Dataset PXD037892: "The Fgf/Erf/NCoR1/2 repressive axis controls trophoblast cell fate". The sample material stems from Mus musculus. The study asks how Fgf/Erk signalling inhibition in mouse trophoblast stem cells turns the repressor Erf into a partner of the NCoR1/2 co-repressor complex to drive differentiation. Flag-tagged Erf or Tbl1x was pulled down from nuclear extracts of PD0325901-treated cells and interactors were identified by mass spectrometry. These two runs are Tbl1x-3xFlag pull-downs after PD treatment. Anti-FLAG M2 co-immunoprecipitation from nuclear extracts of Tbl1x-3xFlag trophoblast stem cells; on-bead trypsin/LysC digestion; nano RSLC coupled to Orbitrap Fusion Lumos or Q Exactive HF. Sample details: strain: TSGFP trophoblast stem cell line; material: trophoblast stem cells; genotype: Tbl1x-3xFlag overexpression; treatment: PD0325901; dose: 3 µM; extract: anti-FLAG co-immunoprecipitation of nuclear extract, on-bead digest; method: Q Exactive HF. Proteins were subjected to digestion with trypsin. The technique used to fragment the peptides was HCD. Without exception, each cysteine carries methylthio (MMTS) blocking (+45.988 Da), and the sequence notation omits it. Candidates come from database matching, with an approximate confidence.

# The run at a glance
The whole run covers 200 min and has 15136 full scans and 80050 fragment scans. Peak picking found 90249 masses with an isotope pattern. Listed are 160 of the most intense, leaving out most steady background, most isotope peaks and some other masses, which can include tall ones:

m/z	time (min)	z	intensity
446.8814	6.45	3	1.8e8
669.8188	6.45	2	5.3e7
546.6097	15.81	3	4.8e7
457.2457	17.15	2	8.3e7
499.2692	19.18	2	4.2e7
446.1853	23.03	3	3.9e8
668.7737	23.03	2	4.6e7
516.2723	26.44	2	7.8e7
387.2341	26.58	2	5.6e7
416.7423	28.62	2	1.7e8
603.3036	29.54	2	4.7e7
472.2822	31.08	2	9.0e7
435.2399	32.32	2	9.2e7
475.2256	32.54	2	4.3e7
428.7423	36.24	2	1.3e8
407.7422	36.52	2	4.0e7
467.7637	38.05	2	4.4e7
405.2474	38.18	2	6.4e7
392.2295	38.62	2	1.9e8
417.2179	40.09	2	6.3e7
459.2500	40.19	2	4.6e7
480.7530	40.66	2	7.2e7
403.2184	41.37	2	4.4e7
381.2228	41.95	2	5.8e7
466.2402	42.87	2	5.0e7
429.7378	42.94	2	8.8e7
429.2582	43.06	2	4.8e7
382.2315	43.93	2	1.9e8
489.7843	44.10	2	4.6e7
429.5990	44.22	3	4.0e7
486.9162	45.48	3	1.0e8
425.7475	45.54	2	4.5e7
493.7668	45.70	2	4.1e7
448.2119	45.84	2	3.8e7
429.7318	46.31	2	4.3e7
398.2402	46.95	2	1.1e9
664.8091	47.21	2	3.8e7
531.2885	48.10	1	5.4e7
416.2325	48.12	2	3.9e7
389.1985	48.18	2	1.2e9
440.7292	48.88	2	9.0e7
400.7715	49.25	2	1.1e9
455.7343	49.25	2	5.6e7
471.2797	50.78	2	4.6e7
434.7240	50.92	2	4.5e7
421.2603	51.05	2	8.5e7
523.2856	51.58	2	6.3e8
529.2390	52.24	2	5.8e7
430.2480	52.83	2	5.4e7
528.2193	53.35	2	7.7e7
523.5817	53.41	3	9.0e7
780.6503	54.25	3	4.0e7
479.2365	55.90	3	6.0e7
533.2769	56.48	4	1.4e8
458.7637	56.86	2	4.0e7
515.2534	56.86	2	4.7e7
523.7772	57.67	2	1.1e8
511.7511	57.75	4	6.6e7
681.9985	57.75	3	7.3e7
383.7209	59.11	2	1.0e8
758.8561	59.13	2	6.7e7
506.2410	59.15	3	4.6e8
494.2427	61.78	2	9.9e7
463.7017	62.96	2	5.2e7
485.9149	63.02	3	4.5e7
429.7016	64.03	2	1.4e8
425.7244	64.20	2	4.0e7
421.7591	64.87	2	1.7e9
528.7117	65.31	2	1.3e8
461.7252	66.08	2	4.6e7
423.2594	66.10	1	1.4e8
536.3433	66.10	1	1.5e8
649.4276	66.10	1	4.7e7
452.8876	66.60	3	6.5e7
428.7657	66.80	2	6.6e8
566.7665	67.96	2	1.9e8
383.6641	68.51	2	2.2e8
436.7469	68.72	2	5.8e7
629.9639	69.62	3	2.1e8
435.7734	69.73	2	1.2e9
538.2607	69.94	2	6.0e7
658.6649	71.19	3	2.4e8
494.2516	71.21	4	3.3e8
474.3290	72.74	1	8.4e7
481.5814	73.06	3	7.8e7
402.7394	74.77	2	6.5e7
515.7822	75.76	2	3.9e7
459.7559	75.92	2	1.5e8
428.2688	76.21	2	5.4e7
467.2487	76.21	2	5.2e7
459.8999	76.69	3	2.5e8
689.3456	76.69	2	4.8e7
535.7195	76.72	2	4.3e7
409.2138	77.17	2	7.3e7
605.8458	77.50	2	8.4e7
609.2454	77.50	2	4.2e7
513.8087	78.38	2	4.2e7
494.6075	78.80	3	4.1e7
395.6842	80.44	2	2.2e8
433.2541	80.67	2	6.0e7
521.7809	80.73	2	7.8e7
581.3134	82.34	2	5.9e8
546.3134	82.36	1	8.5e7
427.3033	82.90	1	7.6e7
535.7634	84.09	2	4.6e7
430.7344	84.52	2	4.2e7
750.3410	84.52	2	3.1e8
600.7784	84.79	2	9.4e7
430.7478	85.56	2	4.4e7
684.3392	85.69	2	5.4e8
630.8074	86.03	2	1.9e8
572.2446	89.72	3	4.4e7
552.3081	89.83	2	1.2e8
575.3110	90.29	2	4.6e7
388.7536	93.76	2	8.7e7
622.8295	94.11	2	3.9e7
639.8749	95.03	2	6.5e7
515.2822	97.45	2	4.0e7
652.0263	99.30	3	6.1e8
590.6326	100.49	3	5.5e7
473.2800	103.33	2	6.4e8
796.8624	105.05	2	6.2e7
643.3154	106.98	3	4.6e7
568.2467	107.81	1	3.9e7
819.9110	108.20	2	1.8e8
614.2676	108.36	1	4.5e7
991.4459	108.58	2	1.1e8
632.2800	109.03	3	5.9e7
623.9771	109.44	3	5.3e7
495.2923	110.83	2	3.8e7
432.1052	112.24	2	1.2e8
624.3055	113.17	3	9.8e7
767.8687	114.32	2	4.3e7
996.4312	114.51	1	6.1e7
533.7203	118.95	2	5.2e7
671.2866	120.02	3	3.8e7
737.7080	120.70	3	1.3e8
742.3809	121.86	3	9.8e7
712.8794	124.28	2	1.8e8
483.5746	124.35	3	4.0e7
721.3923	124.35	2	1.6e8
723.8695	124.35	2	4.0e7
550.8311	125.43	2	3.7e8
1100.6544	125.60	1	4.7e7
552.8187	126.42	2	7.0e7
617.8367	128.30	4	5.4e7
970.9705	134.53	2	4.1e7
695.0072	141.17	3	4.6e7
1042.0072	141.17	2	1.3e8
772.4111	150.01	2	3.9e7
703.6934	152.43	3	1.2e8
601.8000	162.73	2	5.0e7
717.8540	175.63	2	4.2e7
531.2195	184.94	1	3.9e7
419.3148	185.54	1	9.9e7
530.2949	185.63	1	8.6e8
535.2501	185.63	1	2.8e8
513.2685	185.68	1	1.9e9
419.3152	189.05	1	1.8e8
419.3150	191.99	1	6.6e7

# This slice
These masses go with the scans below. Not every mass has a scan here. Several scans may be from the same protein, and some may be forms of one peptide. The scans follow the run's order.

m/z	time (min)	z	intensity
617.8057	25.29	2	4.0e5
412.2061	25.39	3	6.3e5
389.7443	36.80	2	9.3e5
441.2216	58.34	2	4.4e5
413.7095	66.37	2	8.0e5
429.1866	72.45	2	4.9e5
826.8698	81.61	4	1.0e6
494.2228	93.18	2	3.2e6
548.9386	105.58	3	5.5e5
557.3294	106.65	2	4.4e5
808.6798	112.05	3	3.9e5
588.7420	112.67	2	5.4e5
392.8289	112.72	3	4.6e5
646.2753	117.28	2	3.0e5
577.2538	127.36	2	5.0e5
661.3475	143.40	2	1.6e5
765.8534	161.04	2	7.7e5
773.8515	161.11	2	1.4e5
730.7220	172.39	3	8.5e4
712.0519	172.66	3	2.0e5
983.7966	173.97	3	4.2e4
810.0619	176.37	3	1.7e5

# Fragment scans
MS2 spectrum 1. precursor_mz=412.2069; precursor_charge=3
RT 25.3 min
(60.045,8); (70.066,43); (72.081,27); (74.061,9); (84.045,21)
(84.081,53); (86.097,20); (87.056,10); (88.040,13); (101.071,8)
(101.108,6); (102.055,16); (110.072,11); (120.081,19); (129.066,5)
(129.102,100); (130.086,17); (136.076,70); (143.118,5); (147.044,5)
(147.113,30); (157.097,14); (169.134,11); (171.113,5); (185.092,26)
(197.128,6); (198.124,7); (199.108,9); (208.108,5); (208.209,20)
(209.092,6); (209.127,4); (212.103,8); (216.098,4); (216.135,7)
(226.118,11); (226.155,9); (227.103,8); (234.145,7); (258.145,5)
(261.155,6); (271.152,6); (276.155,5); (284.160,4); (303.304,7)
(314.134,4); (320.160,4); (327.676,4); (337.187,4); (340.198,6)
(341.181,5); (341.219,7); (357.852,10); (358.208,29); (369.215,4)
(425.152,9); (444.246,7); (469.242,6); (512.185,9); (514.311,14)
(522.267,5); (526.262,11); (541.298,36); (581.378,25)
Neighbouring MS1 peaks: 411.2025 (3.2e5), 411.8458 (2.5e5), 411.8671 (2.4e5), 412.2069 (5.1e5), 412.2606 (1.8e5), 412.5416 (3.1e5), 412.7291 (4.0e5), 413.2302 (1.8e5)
Match: SKPSSQFDPNK [98%]
Protein: Exosome complex component 10 (Exosc10, P56960)
Interpreted peaks: 60.045 (a_1); 70.066 (imm P); 74.061 (y_1^2); 84.045 (imm Q-NH3); 84.081 (imm K-NH3); 87.056 (imm N); 88.040 (imm D); 101.071 (imm Q); 101.108 (imm K); 120.081 (imm F); 129.102 (y_1-H2O); 130.086 (y_1-NH3); 147.113 (y_1); 157.097 (b_3^2); 198.124 (b_2-H2O); 199.108 (b_2-NH3); 216.135 (b_2); 261.155 (y_2); 340.198 (y_3-H2O); 341.181 (y_3-NH3); 358.208 (y_3); 469.242 (b_5-H2O)

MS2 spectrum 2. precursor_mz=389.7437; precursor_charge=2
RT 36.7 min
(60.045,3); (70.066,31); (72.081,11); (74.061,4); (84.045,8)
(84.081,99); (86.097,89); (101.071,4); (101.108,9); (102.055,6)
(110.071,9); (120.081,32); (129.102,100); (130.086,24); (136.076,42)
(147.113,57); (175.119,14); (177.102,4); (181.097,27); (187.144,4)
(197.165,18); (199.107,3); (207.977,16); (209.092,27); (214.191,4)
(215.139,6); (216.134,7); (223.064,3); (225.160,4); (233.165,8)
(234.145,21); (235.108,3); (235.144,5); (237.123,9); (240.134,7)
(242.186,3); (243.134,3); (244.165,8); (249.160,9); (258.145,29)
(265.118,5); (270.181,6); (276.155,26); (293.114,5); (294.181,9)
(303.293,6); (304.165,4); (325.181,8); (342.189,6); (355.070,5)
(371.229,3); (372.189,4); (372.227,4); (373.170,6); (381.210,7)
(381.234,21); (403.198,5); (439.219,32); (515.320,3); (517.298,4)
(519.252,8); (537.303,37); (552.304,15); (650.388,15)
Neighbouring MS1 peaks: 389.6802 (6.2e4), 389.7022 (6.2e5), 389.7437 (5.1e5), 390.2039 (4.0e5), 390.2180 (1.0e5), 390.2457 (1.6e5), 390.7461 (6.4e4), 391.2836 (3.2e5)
Match: KIGVFSK [99%]
Protein: FACT complex subunit SPT16 (Supt16h, Q920B9)
Interpreted peaks: 60.045 (imm S); 72.081 (imm V); 84.081 (imm K-NH3); 86.097 (imm L/I); 101.108 (a_1); 120.081 (imm F); 129.102 (y_1-H2O); 130.086 (y_1-NH3); 147.113 (y_1); 214.191 (a_2); 216.134 (y_2-H2O); 225.160 (b_2-NH3); 234.145 (y_2); 242.186 (b_2); 270.181 (int IGV); 304.165 (int GVF); 381.210 (y_3); 381.234 (precursor-NH3^2); 537.303 (y_5); 650.388 (y_6)

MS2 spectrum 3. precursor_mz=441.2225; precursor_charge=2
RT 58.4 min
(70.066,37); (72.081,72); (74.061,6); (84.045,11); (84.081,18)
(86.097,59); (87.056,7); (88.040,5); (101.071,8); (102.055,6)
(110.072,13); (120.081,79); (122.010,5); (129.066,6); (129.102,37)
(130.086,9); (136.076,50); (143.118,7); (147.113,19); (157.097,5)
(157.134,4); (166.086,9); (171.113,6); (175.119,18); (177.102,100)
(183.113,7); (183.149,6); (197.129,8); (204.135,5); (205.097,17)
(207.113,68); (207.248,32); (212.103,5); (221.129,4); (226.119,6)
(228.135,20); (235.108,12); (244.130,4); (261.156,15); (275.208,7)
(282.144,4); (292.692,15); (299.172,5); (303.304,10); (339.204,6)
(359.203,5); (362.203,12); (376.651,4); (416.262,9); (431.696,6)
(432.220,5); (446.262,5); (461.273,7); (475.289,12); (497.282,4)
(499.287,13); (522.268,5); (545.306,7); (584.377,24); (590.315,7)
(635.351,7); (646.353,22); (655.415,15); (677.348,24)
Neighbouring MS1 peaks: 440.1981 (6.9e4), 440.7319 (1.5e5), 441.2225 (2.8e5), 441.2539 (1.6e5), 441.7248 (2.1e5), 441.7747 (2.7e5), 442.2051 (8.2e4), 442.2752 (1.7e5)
Match: GFSDLTNK [95%]
Protein: FACT complex subunit SPT16 (Supt16h, Q920B9)
Interpreted peaks: 74.061 (imm T); 84.081 (imm K-NH3); 86.097 (imm L/I); 87.056 (imm N); 88.040 (imm D); 120.081 (imm F); 129.102 (y_1-H2O); 130.086 (y_1-NH3); 147.113 (y_1); 177.102 (a_2); 205.097 (b_2); 244.130 (y_2-NH3); 261.156 (y_2); 362.203 (y_3); 432.220 (precursor-H2O^2); 475.289 (y_4); 590.315 (y_5); 677.348 (y_6)

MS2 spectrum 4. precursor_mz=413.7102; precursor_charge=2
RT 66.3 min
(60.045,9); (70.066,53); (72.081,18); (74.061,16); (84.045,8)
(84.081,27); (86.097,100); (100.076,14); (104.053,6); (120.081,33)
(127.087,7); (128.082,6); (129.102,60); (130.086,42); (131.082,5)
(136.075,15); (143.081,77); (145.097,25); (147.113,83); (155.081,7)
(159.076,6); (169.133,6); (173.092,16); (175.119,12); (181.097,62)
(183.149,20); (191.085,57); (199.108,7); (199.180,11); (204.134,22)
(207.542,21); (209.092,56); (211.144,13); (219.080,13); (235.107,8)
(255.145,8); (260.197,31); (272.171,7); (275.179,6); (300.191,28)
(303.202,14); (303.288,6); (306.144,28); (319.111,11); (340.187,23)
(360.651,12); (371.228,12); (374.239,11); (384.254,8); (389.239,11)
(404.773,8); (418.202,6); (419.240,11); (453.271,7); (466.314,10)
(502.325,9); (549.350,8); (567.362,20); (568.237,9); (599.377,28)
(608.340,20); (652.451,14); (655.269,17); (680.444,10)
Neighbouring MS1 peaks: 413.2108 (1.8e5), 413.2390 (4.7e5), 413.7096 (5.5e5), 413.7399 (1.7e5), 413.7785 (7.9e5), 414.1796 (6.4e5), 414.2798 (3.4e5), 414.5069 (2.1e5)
Match: SMSFAVGK [98%]
Protein: Exosome complex component 10 (Exosc10, P56960)
Interpreted peaks: 60.045 (a_1); 72.081 (imm V); 84.081 (imm K-NH3); 104.053 (imm M); 120.081 (imm F); 129.102 (y_1-H2O); 130.086 (y_1-NH3); 147.113 (y_1); 191.085 (a_2); 204.134 (y_2); 219.080 (b_2); 303.202 (y_3); 306.144 (int SFA); 374.239 (y_4); 608.340 (y_6)

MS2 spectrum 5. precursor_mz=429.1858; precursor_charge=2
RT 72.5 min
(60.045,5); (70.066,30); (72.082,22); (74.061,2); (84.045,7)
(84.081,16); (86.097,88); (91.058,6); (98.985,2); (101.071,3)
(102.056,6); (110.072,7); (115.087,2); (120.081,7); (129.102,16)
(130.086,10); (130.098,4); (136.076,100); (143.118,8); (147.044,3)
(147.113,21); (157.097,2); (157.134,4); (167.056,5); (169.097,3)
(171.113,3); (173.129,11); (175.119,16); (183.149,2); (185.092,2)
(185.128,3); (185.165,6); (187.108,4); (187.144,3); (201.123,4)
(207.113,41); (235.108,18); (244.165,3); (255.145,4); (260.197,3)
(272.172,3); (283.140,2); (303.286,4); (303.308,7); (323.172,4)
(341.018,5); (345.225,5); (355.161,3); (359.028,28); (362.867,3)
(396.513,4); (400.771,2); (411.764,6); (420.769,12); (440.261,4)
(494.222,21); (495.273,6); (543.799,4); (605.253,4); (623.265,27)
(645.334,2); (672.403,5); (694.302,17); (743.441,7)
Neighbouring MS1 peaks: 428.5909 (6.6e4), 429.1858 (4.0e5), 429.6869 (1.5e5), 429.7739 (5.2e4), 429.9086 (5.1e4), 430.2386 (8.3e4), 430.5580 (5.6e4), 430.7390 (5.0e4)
Match: YAECGLR [99%]
Protein: Phospholipid hydroperoxide glutathione peroxidase GPX4 (Gpx4, O70325)
Interpreted peaks: 84.045 (imm E-H2O); 86.097 (imm L/I); 102.056 (imm E); 136.076 (imm Y); 143.118 (int GL-CO); 171.113 (int GL); 175.119 (y_1); 207.113 (a_2); 235.108 (b_2); 345.225 (y_3); 494.222 (y_4); 605.253 (y_5-H2O); 623.265 (y_5); 694.302 (y_6)

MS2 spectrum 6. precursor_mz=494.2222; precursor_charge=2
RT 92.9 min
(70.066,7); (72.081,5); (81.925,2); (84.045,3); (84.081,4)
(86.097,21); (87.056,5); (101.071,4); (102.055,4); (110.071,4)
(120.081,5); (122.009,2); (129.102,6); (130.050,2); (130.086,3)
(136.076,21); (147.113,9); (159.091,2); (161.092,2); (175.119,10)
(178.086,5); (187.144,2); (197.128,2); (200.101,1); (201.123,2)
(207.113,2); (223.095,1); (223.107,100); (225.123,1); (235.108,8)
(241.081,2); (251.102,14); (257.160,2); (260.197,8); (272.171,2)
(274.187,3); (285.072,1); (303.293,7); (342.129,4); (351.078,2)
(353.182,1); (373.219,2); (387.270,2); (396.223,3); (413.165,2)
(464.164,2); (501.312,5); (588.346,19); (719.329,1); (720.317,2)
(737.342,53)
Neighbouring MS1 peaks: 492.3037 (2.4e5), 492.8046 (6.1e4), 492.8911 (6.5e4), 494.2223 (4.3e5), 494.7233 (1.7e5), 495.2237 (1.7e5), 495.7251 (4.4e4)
Match: SYCSNLVR [99%]
Protein: FACT complex subunit SPT16 (Supt16h, Q920B9)
Interpreted peaks: 72.081 (imm V); 86.097 (imm L/I); 87.056 (imm N); 136.076 (imm Y); 175.119 (y_1); 223.107 (a_2); 251.102 (b_2); 257.160 (y_2-NH3); 274.187 (y_2); 351.078 (int CSN); 387.270 (y_3); 464.164 (int CSNL); 501.312 (y_4); 588.346 (y_5); 719.329 (y_6-H2O); 720.317 (y_6-NH3); 737.342 (y_6)

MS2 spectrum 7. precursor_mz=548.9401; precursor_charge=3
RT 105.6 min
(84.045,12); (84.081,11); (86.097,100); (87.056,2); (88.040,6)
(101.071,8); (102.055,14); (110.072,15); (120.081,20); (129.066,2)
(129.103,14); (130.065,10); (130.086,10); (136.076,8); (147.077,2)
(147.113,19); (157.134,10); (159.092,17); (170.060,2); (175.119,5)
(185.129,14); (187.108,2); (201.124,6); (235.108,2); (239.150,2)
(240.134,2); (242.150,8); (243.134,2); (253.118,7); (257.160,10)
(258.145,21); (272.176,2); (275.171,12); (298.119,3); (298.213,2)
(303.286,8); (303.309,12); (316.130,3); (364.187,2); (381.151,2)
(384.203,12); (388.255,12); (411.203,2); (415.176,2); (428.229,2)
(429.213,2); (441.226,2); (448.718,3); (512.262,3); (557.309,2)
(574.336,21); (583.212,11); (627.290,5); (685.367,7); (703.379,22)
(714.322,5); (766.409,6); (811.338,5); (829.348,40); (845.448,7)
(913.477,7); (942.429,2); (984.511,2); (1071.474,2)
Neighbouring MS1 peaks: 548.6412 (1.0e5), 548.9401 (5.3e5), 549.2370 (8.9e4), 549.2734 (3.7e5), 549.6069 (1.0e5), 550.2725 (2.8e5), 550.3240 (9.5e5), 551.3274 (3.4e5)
Match: VFHGADSDIEWLQK [99%]
Protein: Exosome complex component 10 (Exosc10, P56960)
Interpreted peaks: 84.045 (imm E-H2O); 84.081 (imm K-NH3); 86.097 (imm L/I); 88.040 (imm D); 101.071 (imm Q); 102.055 (imm E); 110.072 (imm H); 120.081 (imm F); 129.066 (int GA); 129.103 (y_1-H2O); 130.086 (y_1-NH3); 147.113 (y_1); 159.092 (imm W); 242.150 (int LQ); 243.134 (int IE); 257.160 (y_2-H2O); 258.145 (y_2-NH3); 275.171 (y_2); 298.119 (int EW-H2O); 316.130 (int EW); 381.151 (int HGAD); 384.203 (b_3); 388.255 (y_3); 411.203 (int IEW-H2O); 415.176 (b_8^2); 428.229 (int WLQ); 429.213 (int IEW); 441.226 (b_4); 512.262 (b_5); 557.309 (y_4-NH3); 574.336 (y_4); 627.290 (b_6); 685.367 (y_5-H2O); 703.379 (y_5); 714.322 (b_7); 811.338 (b_8-H2O); 829.348 (b_8); 913.477 (y_7-H2O); 942.429 (b_9); 1071.474 (b_10)

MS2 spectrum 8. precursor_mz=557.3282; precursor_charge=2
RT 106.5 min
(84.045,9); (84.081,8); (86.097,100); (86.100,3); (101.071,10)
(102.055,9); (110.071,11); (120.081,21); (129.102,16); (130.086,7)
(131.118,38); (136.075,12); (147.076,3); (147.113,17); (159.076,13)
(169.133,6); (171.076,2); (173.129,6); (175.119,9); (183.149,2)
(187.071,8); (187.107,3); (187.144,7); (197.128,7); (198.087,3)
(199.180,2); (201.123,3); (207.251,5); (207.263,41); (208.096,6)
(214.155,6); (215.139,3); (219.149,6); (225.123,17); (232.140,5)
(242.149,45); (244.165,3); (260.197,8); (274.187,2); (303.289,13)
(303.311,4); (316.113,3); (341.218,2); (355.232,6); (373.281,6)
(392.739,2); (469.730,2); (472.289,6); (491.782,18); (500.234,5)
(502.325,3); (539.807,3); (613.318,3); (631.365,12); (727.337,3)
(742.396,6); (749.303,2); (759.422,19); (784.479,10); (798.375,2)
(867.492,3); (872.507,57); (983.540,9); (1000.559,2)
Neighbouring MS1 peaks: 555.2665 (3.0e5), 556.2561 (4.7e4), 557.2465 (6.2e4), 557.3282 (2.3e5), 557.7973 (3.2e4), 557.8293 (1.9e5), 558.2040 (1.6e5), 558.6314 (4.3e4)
Match: LQLQEELLK [99%]
Protein: FACT complex subunit SPT16 (Supt16h, Q920B9)
Interpreted peaks: 84.045 (imm E-H2O); 84.081 (imm K-NH3); 86.097 (imm L/I); 101.071 (imm Q); 102.055 (imm E); 129.102 (y_1-H2O); 130.086 (y_1-NH3); 147.113 (y_1); 214.155 (a_2); 225.123 (b_2-NH3); 242.149 (b_2); 260.197 (y_2); 355.232 (b_3); 373.281 (y_3); 491.782 (y_8-H2O^2); 500.234 (int LQEE); 502.325 (y_4); 631.365 (y_5); 742.396 (y_6-NH3); 759.422 (y_6); 872.507 (y_7); 983.540 (y_8-NH3); 1000.559 (y_8)

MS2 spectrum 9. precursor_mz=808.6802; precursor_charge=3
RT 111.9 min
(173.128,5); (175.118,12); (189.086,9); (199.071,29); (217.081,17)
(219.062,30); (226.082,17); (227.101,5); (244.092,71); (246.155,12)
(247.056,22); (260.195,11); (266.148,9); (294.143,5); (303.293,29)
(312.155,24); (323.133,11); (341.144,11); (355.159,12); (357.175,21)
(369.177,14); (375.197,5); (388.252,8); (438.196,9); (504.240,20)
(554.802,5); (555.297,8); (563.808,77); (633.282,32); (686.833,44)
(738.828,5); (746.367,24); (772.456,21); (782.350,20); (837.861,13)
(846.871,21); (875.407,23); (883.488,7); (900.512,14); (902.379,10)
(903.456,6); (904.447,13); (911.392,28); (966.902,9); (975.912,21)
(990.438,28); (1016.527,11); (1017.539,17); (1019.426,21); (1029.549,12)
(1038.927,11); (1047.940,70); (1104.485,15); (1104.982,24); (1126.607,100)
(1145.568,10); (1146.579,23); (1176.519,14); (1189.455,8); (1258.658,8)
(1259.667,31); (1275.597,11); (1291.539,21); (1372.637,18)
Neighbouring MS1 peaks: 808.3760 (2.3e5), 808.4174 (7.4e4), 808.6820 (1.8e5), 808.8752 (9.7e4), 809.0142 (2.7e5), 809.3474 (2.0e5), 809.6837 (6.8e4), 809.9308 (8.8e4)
Match: ESLGSEEESGKDWDELEEEAR [99%]
Protein: FACT complex subunit SPT16 (Supt16h, Q920B9)
Interpreted peaks: 175.118 (y_1); 189.086 (a_2); 199.071 (b_2-H2O); 217.081 (b_2); 246.155 (y_2); 312.155 (b_3-H2O); 369.177 (b_4-H2O); 375.197 (y_3); 504.240 (y_4); 633.282 (y_5); 738.828 (y_12^2); 746.367 (y_6); 782.350 (y_13^2); 837.861 (y_14-H2O^2); 846.871 (y_14^2); 875.407 (y_7); 902.379 (y_15-H2O^2); 911.392 (y_15^2); 966.902 (y_16-H2O^2); 975.912 (y_16^2); 990.438 (y_8); 1019.426 (y_17^2); 1038.927 (y_18-H2O^2); 1047.940 (y_18^2); 1104.485 (y_19^2); 1104.982 (y_19^2 M+1); 1176.519 (y_9); 1291.539 (y_10)
Probably co-isolated: ENPCPEQGDVIQIK, 2+, precursor 808.38. Ions: 244.092 (b_2); 260.195 (y_2); 341.144 (b_3); 388.252 (y_3); 772.456 (y_7); 900.512 (y_8); 1029.549 (y_9); 1126.607 (y_10); 1275.597 (y_11)

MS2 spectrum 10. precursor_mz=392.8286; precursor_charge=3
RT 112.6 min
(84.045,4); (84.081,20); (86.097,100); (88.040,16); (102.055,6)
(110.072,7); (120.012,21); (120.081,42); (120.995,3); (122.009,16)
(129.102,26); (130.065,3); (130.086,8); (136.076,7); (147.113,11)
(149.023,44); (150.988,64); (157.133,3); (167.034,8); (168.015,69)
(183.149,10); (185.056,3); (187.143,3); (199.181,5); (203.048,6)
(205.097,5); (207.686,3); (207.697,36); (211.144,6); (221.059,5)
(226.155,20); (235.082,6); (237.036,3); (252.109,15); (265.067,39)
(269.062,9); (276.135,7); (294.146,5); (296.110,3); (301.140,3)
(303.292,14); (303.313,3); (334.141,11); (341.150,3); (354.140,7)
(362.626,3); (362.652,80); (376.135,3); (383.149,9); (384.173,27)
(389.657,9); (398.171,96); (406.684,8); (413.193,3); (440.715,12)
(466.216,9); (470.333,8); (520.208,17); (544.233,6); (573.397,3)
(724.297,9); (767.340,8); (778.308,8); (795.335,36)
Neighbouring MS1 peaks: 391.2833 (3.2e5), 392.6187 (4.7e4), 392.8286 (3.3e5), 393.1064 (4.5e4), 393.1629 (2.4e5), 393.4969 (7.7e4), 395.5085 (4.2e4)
Match: NHMHFGAITC [99%]
Protein: FACT complex subunit SPT16 (Supt16h, Q920B9)
Interpreted peaks: 86.097 (imm L/I); 110.072 (imm H); 120.081 (imm F); 168.015 (y_1); 205.097 (int FG); 235.082 (b_2-NH3); 252.109 (b_2); 269.062 (y_2); 276.135 (int FGA); 334.141 (b_5^2); 354.140 (b_6-NH3^2); 362.652 (b_6^2); 383.149 (b_3); 389.657 (b_7-NH3^2); 398.171 (b_7^2); 413.193 (int HFGA); 520.208 (b_4); 724.297 (b_6); 767.340 (a_7); 778.308 (b_7-NH3); 795.335 (b_7)

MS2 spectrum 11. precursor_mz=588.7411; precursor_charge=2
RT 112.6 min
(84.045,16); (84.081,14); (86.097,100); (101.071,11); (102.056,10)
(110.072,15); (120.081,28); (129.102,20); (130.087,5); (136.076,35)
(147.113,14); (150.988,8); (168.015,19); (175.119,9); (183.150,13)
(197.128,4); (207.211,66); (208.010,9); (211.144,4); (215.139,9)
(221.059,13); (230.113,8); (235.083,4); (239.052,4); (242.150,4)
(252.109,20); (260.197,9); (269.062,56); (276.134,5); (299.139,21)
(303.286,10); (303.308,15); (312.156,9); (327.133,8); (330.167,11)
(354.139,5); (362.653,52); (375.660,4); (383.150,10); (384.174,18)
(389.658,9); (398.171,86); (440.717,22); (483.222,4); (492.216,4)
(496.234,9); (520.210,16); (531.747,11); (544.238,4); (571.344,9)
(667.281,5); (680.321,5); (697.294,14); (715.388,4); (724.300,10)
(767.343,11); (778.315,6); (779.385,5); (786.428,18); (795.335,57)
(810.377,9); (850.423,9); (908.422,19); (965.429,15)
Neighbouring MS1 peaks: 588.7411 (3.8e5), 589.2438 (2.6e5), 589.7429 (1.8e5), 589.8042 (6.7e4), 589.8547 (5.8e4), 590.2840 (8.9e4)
The same neutral mass as scan 10, at another charge and at about the same time. The peaks in common include that scan's b_3, b_4, b_6, b_6^2, b_7, b_7^2, y_1 and y_2.
Match: NHMHFGAITC [99%]
Protein: FACT complex subunit SPT16 (Supt16h, Q920B9)
Interpreted peaks: 86.097 (imm L/I); 110.072 (imm H); 120.081 (imm F); 168.015 (y_1); 197.128 (int IT-H2O); 215.139 (int IT); 235.083 (b_2-NH3); 242.150 (int GAI); 252.109 (b_2); 269.062 (y_2); 276.134 (int FGA); 354.139 (b_6-NH3^2); 362.653 (b_6^2); 383.150 (b_3); 389.658 (b_7-NH3^2); 398.171 (b_7^2); 492.216 (a_4); 496.234 (b_9-H2O^2); 520.210 (b_4); 667.281 (b_5); 724.300 (b_6); 767.343 (a_7); 778.315 (b_7-NH3); 795.335 (b_7); 908.422 (b_8)

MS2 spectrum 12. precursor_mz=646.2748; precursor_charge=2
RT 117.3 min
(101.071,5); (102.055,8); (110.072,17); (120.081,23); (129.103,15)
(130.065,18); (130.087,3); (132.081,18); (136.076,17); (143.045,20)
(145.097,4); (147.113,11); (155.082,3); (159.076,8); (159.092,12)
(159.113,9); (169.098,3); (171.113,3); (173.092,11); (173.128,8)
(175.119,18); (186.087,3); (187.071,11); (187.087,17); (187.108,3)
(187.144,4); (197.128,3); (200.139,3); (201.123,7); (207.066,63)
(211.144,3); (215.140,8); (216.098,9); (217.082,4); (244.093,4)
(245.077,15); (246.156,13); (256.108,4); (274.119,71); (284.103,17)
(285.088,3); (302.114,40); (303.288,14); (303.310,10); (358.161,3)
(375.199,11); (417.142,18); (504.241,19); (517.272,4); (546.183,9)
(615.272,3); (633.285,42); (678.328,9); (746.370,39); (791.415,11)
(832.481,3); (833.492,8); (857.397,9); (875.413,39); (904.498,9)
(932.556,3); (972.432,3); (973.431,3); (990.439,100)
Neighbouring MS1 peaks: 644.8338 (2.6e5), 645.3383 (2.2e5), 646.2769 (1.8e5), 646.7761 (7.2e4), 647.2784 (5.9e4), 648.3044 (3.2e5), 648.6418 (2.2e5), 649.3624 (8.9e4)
Relative to scan 9, the neutral mass is about 1132.48 Da lighter. Recurring here: that scan's y_1, y_2, y_3, y_4, y_5, y_6, y_7 and y_8.
Match: DWDELEEEAR [99%]
Protein: FACT complex subunit SPT16 (Supt16h, Q920B9)
Interpreted peaks: 102.055 (imm E); 159.092 (imm W); 175.119 (y_1); 217.082 (int DE-CO); 245.077 (int DE); 246.156 (y_2); 274.119 (a_2); 284.103 (b_2-H2O); 302.114 (b_2); 358.161 (int DEL); 375.199 (y_3); 417.142 (b_3); 504.241 (y_4); 546.183 (b_4); 615.272 (y_5-H2O); 633.285 (y_5); 746.370 (y_6); 857.397 (y_7-H2O); 875.413 (y_7); 972.432 (y_8-H2O); 973.431 (y_8-H2O M+1); 990.439 (y_8)

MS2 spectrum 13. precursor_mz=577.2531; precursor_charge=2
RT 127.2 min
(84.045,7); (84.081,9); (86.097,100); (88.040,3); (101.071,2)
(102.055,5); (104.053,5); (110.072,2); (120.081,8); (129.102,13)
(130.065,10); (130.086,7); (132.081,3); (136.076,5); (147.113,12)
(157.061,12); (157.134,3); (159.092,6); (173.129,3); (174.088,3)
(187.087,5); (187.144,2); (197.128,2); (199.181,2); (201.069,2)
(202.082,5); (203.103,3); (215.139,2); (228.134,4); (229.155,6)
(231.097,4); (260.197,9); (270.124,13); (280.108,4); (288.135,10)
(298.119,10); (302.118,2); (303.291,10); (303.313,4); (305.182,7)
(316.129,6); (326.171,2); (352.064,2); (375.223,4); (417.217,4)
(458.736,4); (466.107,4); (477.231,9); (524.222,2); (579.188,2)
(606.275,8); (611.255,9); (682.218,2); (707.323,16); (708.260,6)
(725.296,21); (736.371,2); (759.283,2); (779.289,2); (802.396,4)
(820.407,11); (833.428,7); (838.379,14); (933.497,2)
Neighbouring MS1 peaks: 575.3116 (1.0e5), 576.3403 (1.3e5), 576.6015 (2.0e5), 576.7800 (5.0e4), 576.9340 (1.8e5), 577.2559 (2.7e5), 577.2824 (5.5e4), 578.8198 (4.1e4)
Match: EWLNSCDLK [99%]
Protein: FACT complex subunit SPT16 (Supt16h, Q920B9)
Interpreted peaks: 84.045 (imm E-H2O); 84.081 (imm K-NH3); 86.097 (imm L/I); 88.040 (imm D); 102.055 (a_1); 129.102 (y_1-H2O); 130.086 (y_1-NH3); 147.113 (y_1); 159.092 (imm W); 228.134 (int LN); 260.197 (y_2); 288.135 (a_2); 298.119 (b_2-H2O); 316.129 (b_2); 352.064 (int SCD); 375.223 (y_3); 466.107 (int NSCD); 524.222 (y_4); 611.255 (y_5); 725.296 (y_6); 779.289 (b_6); 838.379 (y_7)
Probably co-isolated: NSTECTLILTEGDSAK, 3+, precursor 576.60. Ions: 202.082 (b_2); 305.182 (y_3); 477.231 (y_5); 606.275 (y_6); 682.218 (b_6); 707.323 (y_7); 820.407 (y_8)

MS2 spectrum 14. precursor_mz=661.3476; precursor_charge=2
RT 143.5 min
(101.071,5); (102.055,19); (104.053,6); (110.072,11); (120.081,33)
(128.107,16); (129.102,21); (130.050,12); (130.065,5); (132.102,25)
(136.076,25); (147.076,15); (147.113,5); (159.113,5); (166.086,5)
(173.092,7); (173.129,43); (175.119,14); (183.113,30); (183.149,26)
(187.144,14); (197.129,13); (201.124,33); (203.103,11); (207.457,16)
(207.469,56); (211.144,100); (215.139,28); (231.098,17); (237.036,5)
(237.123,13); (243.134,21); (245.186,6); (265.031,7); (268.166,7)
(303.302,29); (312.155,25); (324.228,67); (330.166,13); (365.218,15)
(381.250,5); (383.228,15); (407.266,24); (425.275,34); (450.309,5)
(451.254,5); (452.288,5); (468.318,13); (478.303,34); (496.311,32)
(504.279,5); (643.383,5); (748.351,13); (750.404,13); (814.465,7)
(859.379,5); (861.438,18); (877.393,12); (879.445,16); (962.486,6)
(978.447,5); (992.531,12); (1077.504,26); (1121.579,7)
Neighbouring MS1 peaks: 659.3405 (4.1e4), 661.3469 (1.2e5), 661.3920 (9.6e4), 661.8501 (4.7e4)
Match: VTELEDKFDLL [99%]
Protein: Exosome complex component 10 (Exosc10, P56960)
Interpreted peaks: 102.055 (imm E); 120.081 (imm F); 132.102 (y_1); 173.129 (a_2); 183.113 (b_2-H2O); 201.124 (b_2); 245.186 (y_2); 312.155 (b_3-H2O); 330.166 (b_3); 504.279 (int KFDL); 750.404 (y_6); 861.438 (y_7-H2O); 879.445 (y_7); 962.486 (b_8); 992.531 (y_8); 1077.504 (b_9); 1121.579 (y_9)

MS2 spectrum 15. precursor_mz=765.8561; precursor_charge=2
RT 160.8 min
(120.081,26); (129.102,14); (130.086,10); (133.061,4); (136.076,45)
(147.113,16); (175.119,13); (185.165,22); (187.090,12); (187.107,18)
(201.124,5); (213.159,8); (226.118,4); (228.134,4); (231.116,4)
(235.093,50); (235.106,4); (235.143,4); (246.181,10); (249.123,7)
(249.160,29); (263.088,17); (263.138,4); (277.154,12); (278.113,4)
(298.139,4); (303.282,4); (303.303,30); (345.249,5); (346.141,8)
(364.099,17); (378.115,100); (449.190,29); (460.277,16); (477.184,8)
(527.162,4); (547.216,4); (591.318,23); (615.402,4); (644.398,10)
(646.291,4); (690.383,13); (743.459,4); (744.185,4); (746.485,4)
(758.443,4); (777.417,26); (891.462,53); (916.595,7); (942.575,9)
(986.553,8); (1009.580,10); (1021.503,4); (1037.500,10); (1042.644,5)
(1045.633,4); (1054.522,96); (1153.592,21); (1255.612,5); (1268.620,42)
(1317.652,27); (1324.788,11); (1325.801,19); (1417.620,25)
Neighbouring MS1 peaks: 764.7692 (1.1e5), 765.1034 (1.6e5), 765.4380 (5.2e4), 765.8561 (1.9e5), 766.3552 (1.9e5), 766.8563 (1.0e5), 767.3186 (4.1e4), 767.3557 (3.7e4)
Match: ICDVYNSVMDVVK [99%]
Protein: FACT complex subunit SPT16 (Supt16h, Q920B9)
Interpreted peaks: 129.102 (y_1-H2O); 130.086 (y_1-NH3); 136.076 (imm Y); 147.113 (y_1); 187.107 (int SV); 231.116 (int VM); 235.093 (a_2); 235.143 (int VY-CO); 246.181 (y_2); 263.088 (b_2); 263.138 (int VY); 278.113 (int YN); 345.249 (y_3); 346.141 (int VMD); 364.099 (int CDV); 378.115 (b_3); 449.190 (a_4); 460.277 (y_4); 477.184 (b_4); 527.162 (int CDVY); 591.318 (y_5); 690.383 (y_6); 777.417 (y_7); 891.462 (y_8); 1037.500 (y_9-NH3); 1054.522 (y_9); 1153.592 (y_10); 1268.620 (y_11); 1417.620 (y_12)

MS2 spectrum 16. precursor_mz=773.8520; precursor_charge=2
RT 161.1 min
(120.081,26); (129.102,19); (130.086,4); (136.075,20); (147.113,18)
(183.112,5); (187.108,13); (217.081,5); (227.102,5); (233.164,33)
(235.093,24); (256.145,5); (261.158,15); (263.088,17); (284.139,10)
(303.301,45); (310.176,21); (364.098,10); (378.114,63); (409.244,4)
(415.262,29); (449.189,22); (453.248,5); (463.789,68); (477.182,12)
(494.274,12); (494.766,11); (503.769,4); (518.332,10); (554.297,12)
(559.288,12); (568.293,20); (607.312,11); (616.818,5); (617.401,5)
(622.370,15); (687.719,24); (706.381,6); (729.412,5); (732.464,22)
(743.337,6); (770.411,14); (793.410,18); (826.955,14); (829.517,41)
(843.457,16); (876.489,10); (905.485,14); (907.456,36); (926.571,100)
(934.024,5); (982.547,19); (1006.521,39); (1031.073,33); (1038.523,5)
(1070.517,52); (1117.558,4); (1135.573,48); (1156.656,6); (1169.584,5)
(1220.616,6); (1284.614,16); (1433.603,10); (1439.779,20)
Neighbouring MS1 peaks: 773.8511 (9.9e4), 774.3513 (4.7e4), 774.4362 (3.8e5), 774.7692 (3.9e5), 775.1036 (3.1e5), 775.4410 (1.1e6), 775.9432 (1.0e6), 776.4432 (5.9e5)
Compared with scan 15, this peptide measures about 15.99 Da heavier. The peaks in common include that scan's b_2, b_3, b_4 and y_1. Shifted by that mass: scan 15's y_5 to 607.312, y_6 to 706.381, y_7 to 793.410, y_8 to 907.456, y_9 to 1070.517.
Match: ICDVYNSVM(ox)DVVK [99%]
Protein: FACT complex subunit SPT16 (Supt16h, Q920B9)
Interpreted peaks: 129.102 (y_1-H2O); 130.086 (y_1-NH3); 136.075 (imm Y); 147.113 (y_1); 235.093 (a_2); 263.088 (b_2); 364.098 (int CDV); 378.114 (b_3); 449.189 (a_4); 477.182 (b_4); 607.312 (y_5); 706.381 (y_6); 729.412 (y_7-CH4SO); 793.410 (y_7); 843.457 (y_8-CH4SO); 907.456 (y_8); 1006.521 (y_9-CH4SO); 1070.517 (y_9); 1169.584 (y_10); 1220.616 (y_11-CH4SO); 1284.614 (y_11); 1433.603 (y_12)
Probably co-isolated: LFPPWIKPADTEPPPLLVYK, 3+, precursor 774.44. Ions: 261.158 (b_2); 310.176 (y_2); 409.244 (y_3); 732.464 (y_6); 829.517 (y_7); 926.571 (y_8); 1156.656 (y_10); 1439.779 (y_13)

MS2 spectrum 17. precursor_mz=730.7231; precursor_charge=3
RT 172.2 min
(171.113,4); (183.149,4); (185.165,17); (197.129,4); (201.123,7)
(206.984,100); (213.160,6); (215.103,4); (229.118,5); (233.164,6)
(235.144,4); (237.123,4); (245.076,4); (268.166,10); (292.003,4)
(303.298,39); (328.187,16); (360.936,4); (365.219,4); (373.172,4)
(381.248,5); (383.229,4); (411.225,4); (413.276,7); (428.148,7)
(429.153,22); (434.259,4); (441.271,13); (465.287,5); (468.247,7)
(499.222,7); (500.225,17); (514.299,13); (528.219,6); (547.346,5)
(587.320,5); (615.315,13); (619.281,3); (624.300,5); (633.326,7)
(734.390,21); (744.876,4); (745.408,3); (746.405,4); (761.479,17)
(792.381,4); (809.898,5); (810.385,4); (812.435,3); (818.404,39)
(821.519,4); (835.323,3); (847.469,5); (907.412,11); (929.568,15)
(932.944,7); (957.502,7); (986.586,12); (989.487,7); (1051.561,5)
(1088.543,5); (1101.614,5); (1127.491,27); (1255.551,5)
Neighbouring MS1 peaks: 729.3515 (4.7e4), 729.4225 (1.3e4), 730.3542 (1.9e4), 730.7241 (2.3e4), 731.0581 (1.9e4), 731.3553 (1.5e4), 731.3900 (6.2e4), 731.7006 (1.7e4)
Match: FIGDTVLVDEDGPATILTSVK [90%]
Protein: FACT complex subunit SPT16 (Supt16h, Q920B9)
Interpreted peaks: 233.164 (a_2); 381.248 (y_7^2); 434.259 (y_4); 465.287 (y_9^2); 547.346 (y_5); 615.315 (b_6-H2O); 633.326 (b_6); 746.405 (b_7); 761.479 (y_7); 929.568 (y_9); 986.586 (y_10); 1101.614 (y_11)

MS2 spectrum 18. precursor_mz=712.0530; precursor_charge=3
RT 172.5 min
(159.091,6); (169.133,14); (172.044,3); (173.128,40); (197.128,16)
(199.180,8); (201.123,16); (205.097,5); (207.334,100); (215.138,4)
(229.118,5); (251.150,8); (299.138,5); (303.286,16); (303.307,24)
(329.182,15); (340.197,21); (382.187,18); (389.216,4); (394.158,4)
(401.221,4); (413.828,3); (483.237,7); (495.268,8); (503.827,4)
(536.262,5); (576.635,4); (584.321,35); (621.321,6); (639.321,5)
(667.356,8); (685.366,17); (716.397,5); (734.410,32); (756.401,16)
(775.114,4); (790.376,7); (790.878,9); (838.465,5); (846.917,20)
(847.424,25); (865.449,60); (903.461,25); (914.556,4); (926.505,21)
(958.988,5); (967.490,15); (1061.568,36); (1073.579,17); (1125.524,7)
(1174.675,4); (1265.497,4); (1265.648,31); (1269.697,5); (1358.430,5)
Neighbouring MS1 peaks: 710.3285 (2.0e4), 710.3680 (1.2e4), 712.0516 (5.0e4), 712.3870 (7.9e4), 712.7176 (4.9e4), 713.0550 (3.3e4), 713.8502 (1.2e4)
Match: KYETVIMPVFGIATPFHIA [99%]
Protein: FACT complex subunit SPT16 (Supt16h, Q920B9)
Interpreted peaks: 169.133 (int PV-CO); 173.128 (int TV-CO); 197.128 (int PV); 201.123 (int TV); 205.097 (int FG); 251.150 (int HI); 340.197 (y_3); 382.187 (int PFH); 389.216 (int FGIA); 394.158 (int YET); 401.221 (int PVFG); 483.237 (int TPFH); 495.268 (int PFHI); 584.321 (y_5); 621.321 (b_5); 667.356 (y_6-H2O); 685.366 (y_6); 716.397 (b_6-H2O); 734.410 (b_6); 756.401 (y_7); 865.449 (b_7); 926.505 (y_9); 1061.568 (b_9); 1073.579 (y_10); 1265.648 (b_11); 1269.697 (y_12)

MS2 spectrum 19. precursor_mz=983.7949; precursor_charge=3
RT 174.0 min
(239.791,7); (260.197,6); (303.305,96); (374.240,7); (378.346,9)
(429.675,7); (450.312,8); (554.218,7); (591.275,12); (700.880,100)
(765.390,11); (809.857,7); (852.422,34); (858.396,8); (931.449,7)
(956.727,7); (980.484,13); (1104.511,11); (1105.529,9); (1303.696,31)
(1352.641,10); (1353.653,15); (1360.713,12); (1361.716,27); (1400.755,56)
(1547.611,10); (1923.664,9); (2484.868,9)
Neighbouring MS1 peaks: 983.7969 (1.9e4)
Match: YLAGADPSTVEMCYPPIIQSGGNYNLK isolated at M+2 [90%]
Protein: FACT complex subunit SPT16 (Supt16h, Q920B9)
Interpreted peaks: 260.197 (y_2); 374.240 (y_3); 591.275 (b_6); 700.880 (y_13^2); 765.390 (y_7); 852.422 (y_8); 858.396 (b_9-H2O); 980.484 (y_9); 1104.511 (b_11); 1303.696 (y_12); 1400.755 (y_13); 1547.611 (b_14)

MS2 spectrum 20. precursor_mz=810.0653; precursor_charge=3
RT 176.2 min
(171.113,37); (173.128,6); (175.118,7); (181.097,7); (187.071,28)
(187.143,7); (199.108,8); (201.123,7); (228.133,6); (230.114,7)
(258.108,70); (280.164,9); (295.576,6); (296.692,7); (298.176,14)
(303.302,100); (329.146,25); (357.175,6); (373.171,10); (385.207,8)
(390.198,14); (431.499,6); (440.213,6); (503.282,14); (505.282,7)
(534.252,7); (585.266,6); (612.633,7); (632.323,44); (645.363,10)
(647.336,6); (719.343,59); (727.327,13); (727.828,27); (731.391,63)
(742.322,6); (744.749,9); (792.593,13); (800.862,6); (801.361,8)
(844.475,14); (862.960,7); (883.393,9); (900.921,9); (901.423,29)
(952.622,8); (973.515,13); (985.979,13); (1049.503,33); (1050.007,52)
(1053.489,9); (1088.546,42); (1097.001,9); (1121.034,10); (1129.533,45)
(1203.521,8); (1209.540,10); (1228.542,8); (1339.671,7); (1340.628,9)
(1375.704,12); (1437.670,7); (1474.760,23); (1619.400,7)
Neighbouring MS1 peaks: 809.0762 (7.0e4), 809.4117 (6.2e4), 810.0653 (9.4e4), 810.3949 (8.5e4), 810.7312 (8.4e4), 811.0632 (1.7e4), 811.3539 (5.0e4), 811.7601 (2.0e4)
Match: AVGETPCHLVSSLDELVELNEK [99%]
Protein: Exosome complex component 10 (Exosc10, P56960)
Interpreted peaks: 171.113 (b_2); 173.128 (int SL-CO); 181.097 (int TP-H2O); 187.071 (int GE); 199.108 (int TP); 201.123 (int SL); 228.133 (b_3); 357.175 (b_4); 373.171 (y_3-NH3); 390.198 (y_3); 440.213 (b_5-H2O); 503.282 (y_4); 632.323 (y_5); 731.391 (y_6); 844.475 (y_7); 862.960 (y_15^2); 973.515 (y_8); 985.979 (y_17^2); 1053.489 (b_10); 1088.546 (y_9); 1129.533 (y_20^2); 1209.540 (b_12-H2O); 1340.628 (b_13); 1375.704 (y_12); 1474.760 (y_13)

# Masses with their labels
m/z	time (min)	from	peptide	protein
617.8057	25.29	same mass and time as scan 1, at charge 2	SKPSSQFDPNK	Exosc10
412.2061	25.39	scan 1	SKPSSQFDPNK	Exosc10
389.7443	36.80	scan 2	KIGVFSK	Supt16h
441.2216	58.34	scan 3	GFSDLTNK	Supt16h
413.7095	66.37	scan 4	SMSFAVGK	Exosc10
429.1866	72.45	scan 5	YAECGLR	Gpx4
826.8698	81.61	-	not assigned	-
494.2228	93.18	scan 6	SYCSNLVR	Supt16h
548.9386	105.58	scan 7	VFHGADSDIEWLQK	Exosc10
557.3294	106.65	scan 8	LQLQEELLK	Supt16h
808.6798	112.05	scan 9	ESLGSEEESGKDWDELEEEAR	Supt16h
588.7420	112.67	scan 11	NHMHFGAITC	Supt16h
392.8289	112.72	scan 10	NHMHFGAITC	Supt16h
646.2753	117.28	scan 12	DWDELEEEAR	Supt16h
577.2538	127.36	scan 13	EWLNSCDLK	Supt16h
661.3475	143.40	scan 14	VTELEDKFDLL	Exosc10
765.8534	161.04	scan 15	ICDVYNSVMDVVK	Supt16h
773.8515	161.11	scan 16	ICDVYNSVM(ox)DVVK	Supt16h
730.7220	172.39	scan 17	FIGDTVLVDEDGPATILTSVK	Supt16h
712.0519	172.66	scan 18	KYETVIMPVFGIATPFHIA	Supt16h
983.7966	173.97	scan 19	YLAGADPSTVEMCYPPIIQSGGNYNLK isolated at M+2	Supt16h
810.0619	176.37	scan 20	AVGETPCHLVSSLDELVELNEK	Exosc10

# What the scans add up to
- Scans 1, 4, 7, 14 and 20: 5 peptides of Exosome complex component 10 (Exosc10, P56960). These scans cover residues 103-113, 282-303, 364-377, 836-846 and 868-875 of its 887 residues.
- Scans 2, 3, 6, 8, 9, 10, 11, 12, 13, 15, 16, 17, 18 and 19: 12 peptides of FACT complex subunit SPT16 (Supt16h, Q920B9). These scans cover residues 133-139, 230-256, 264-273, 281-288, 306-314, 322-334, 382-389, 402-422, 534-552, 884-892 and 978-998 of its 1047 residues.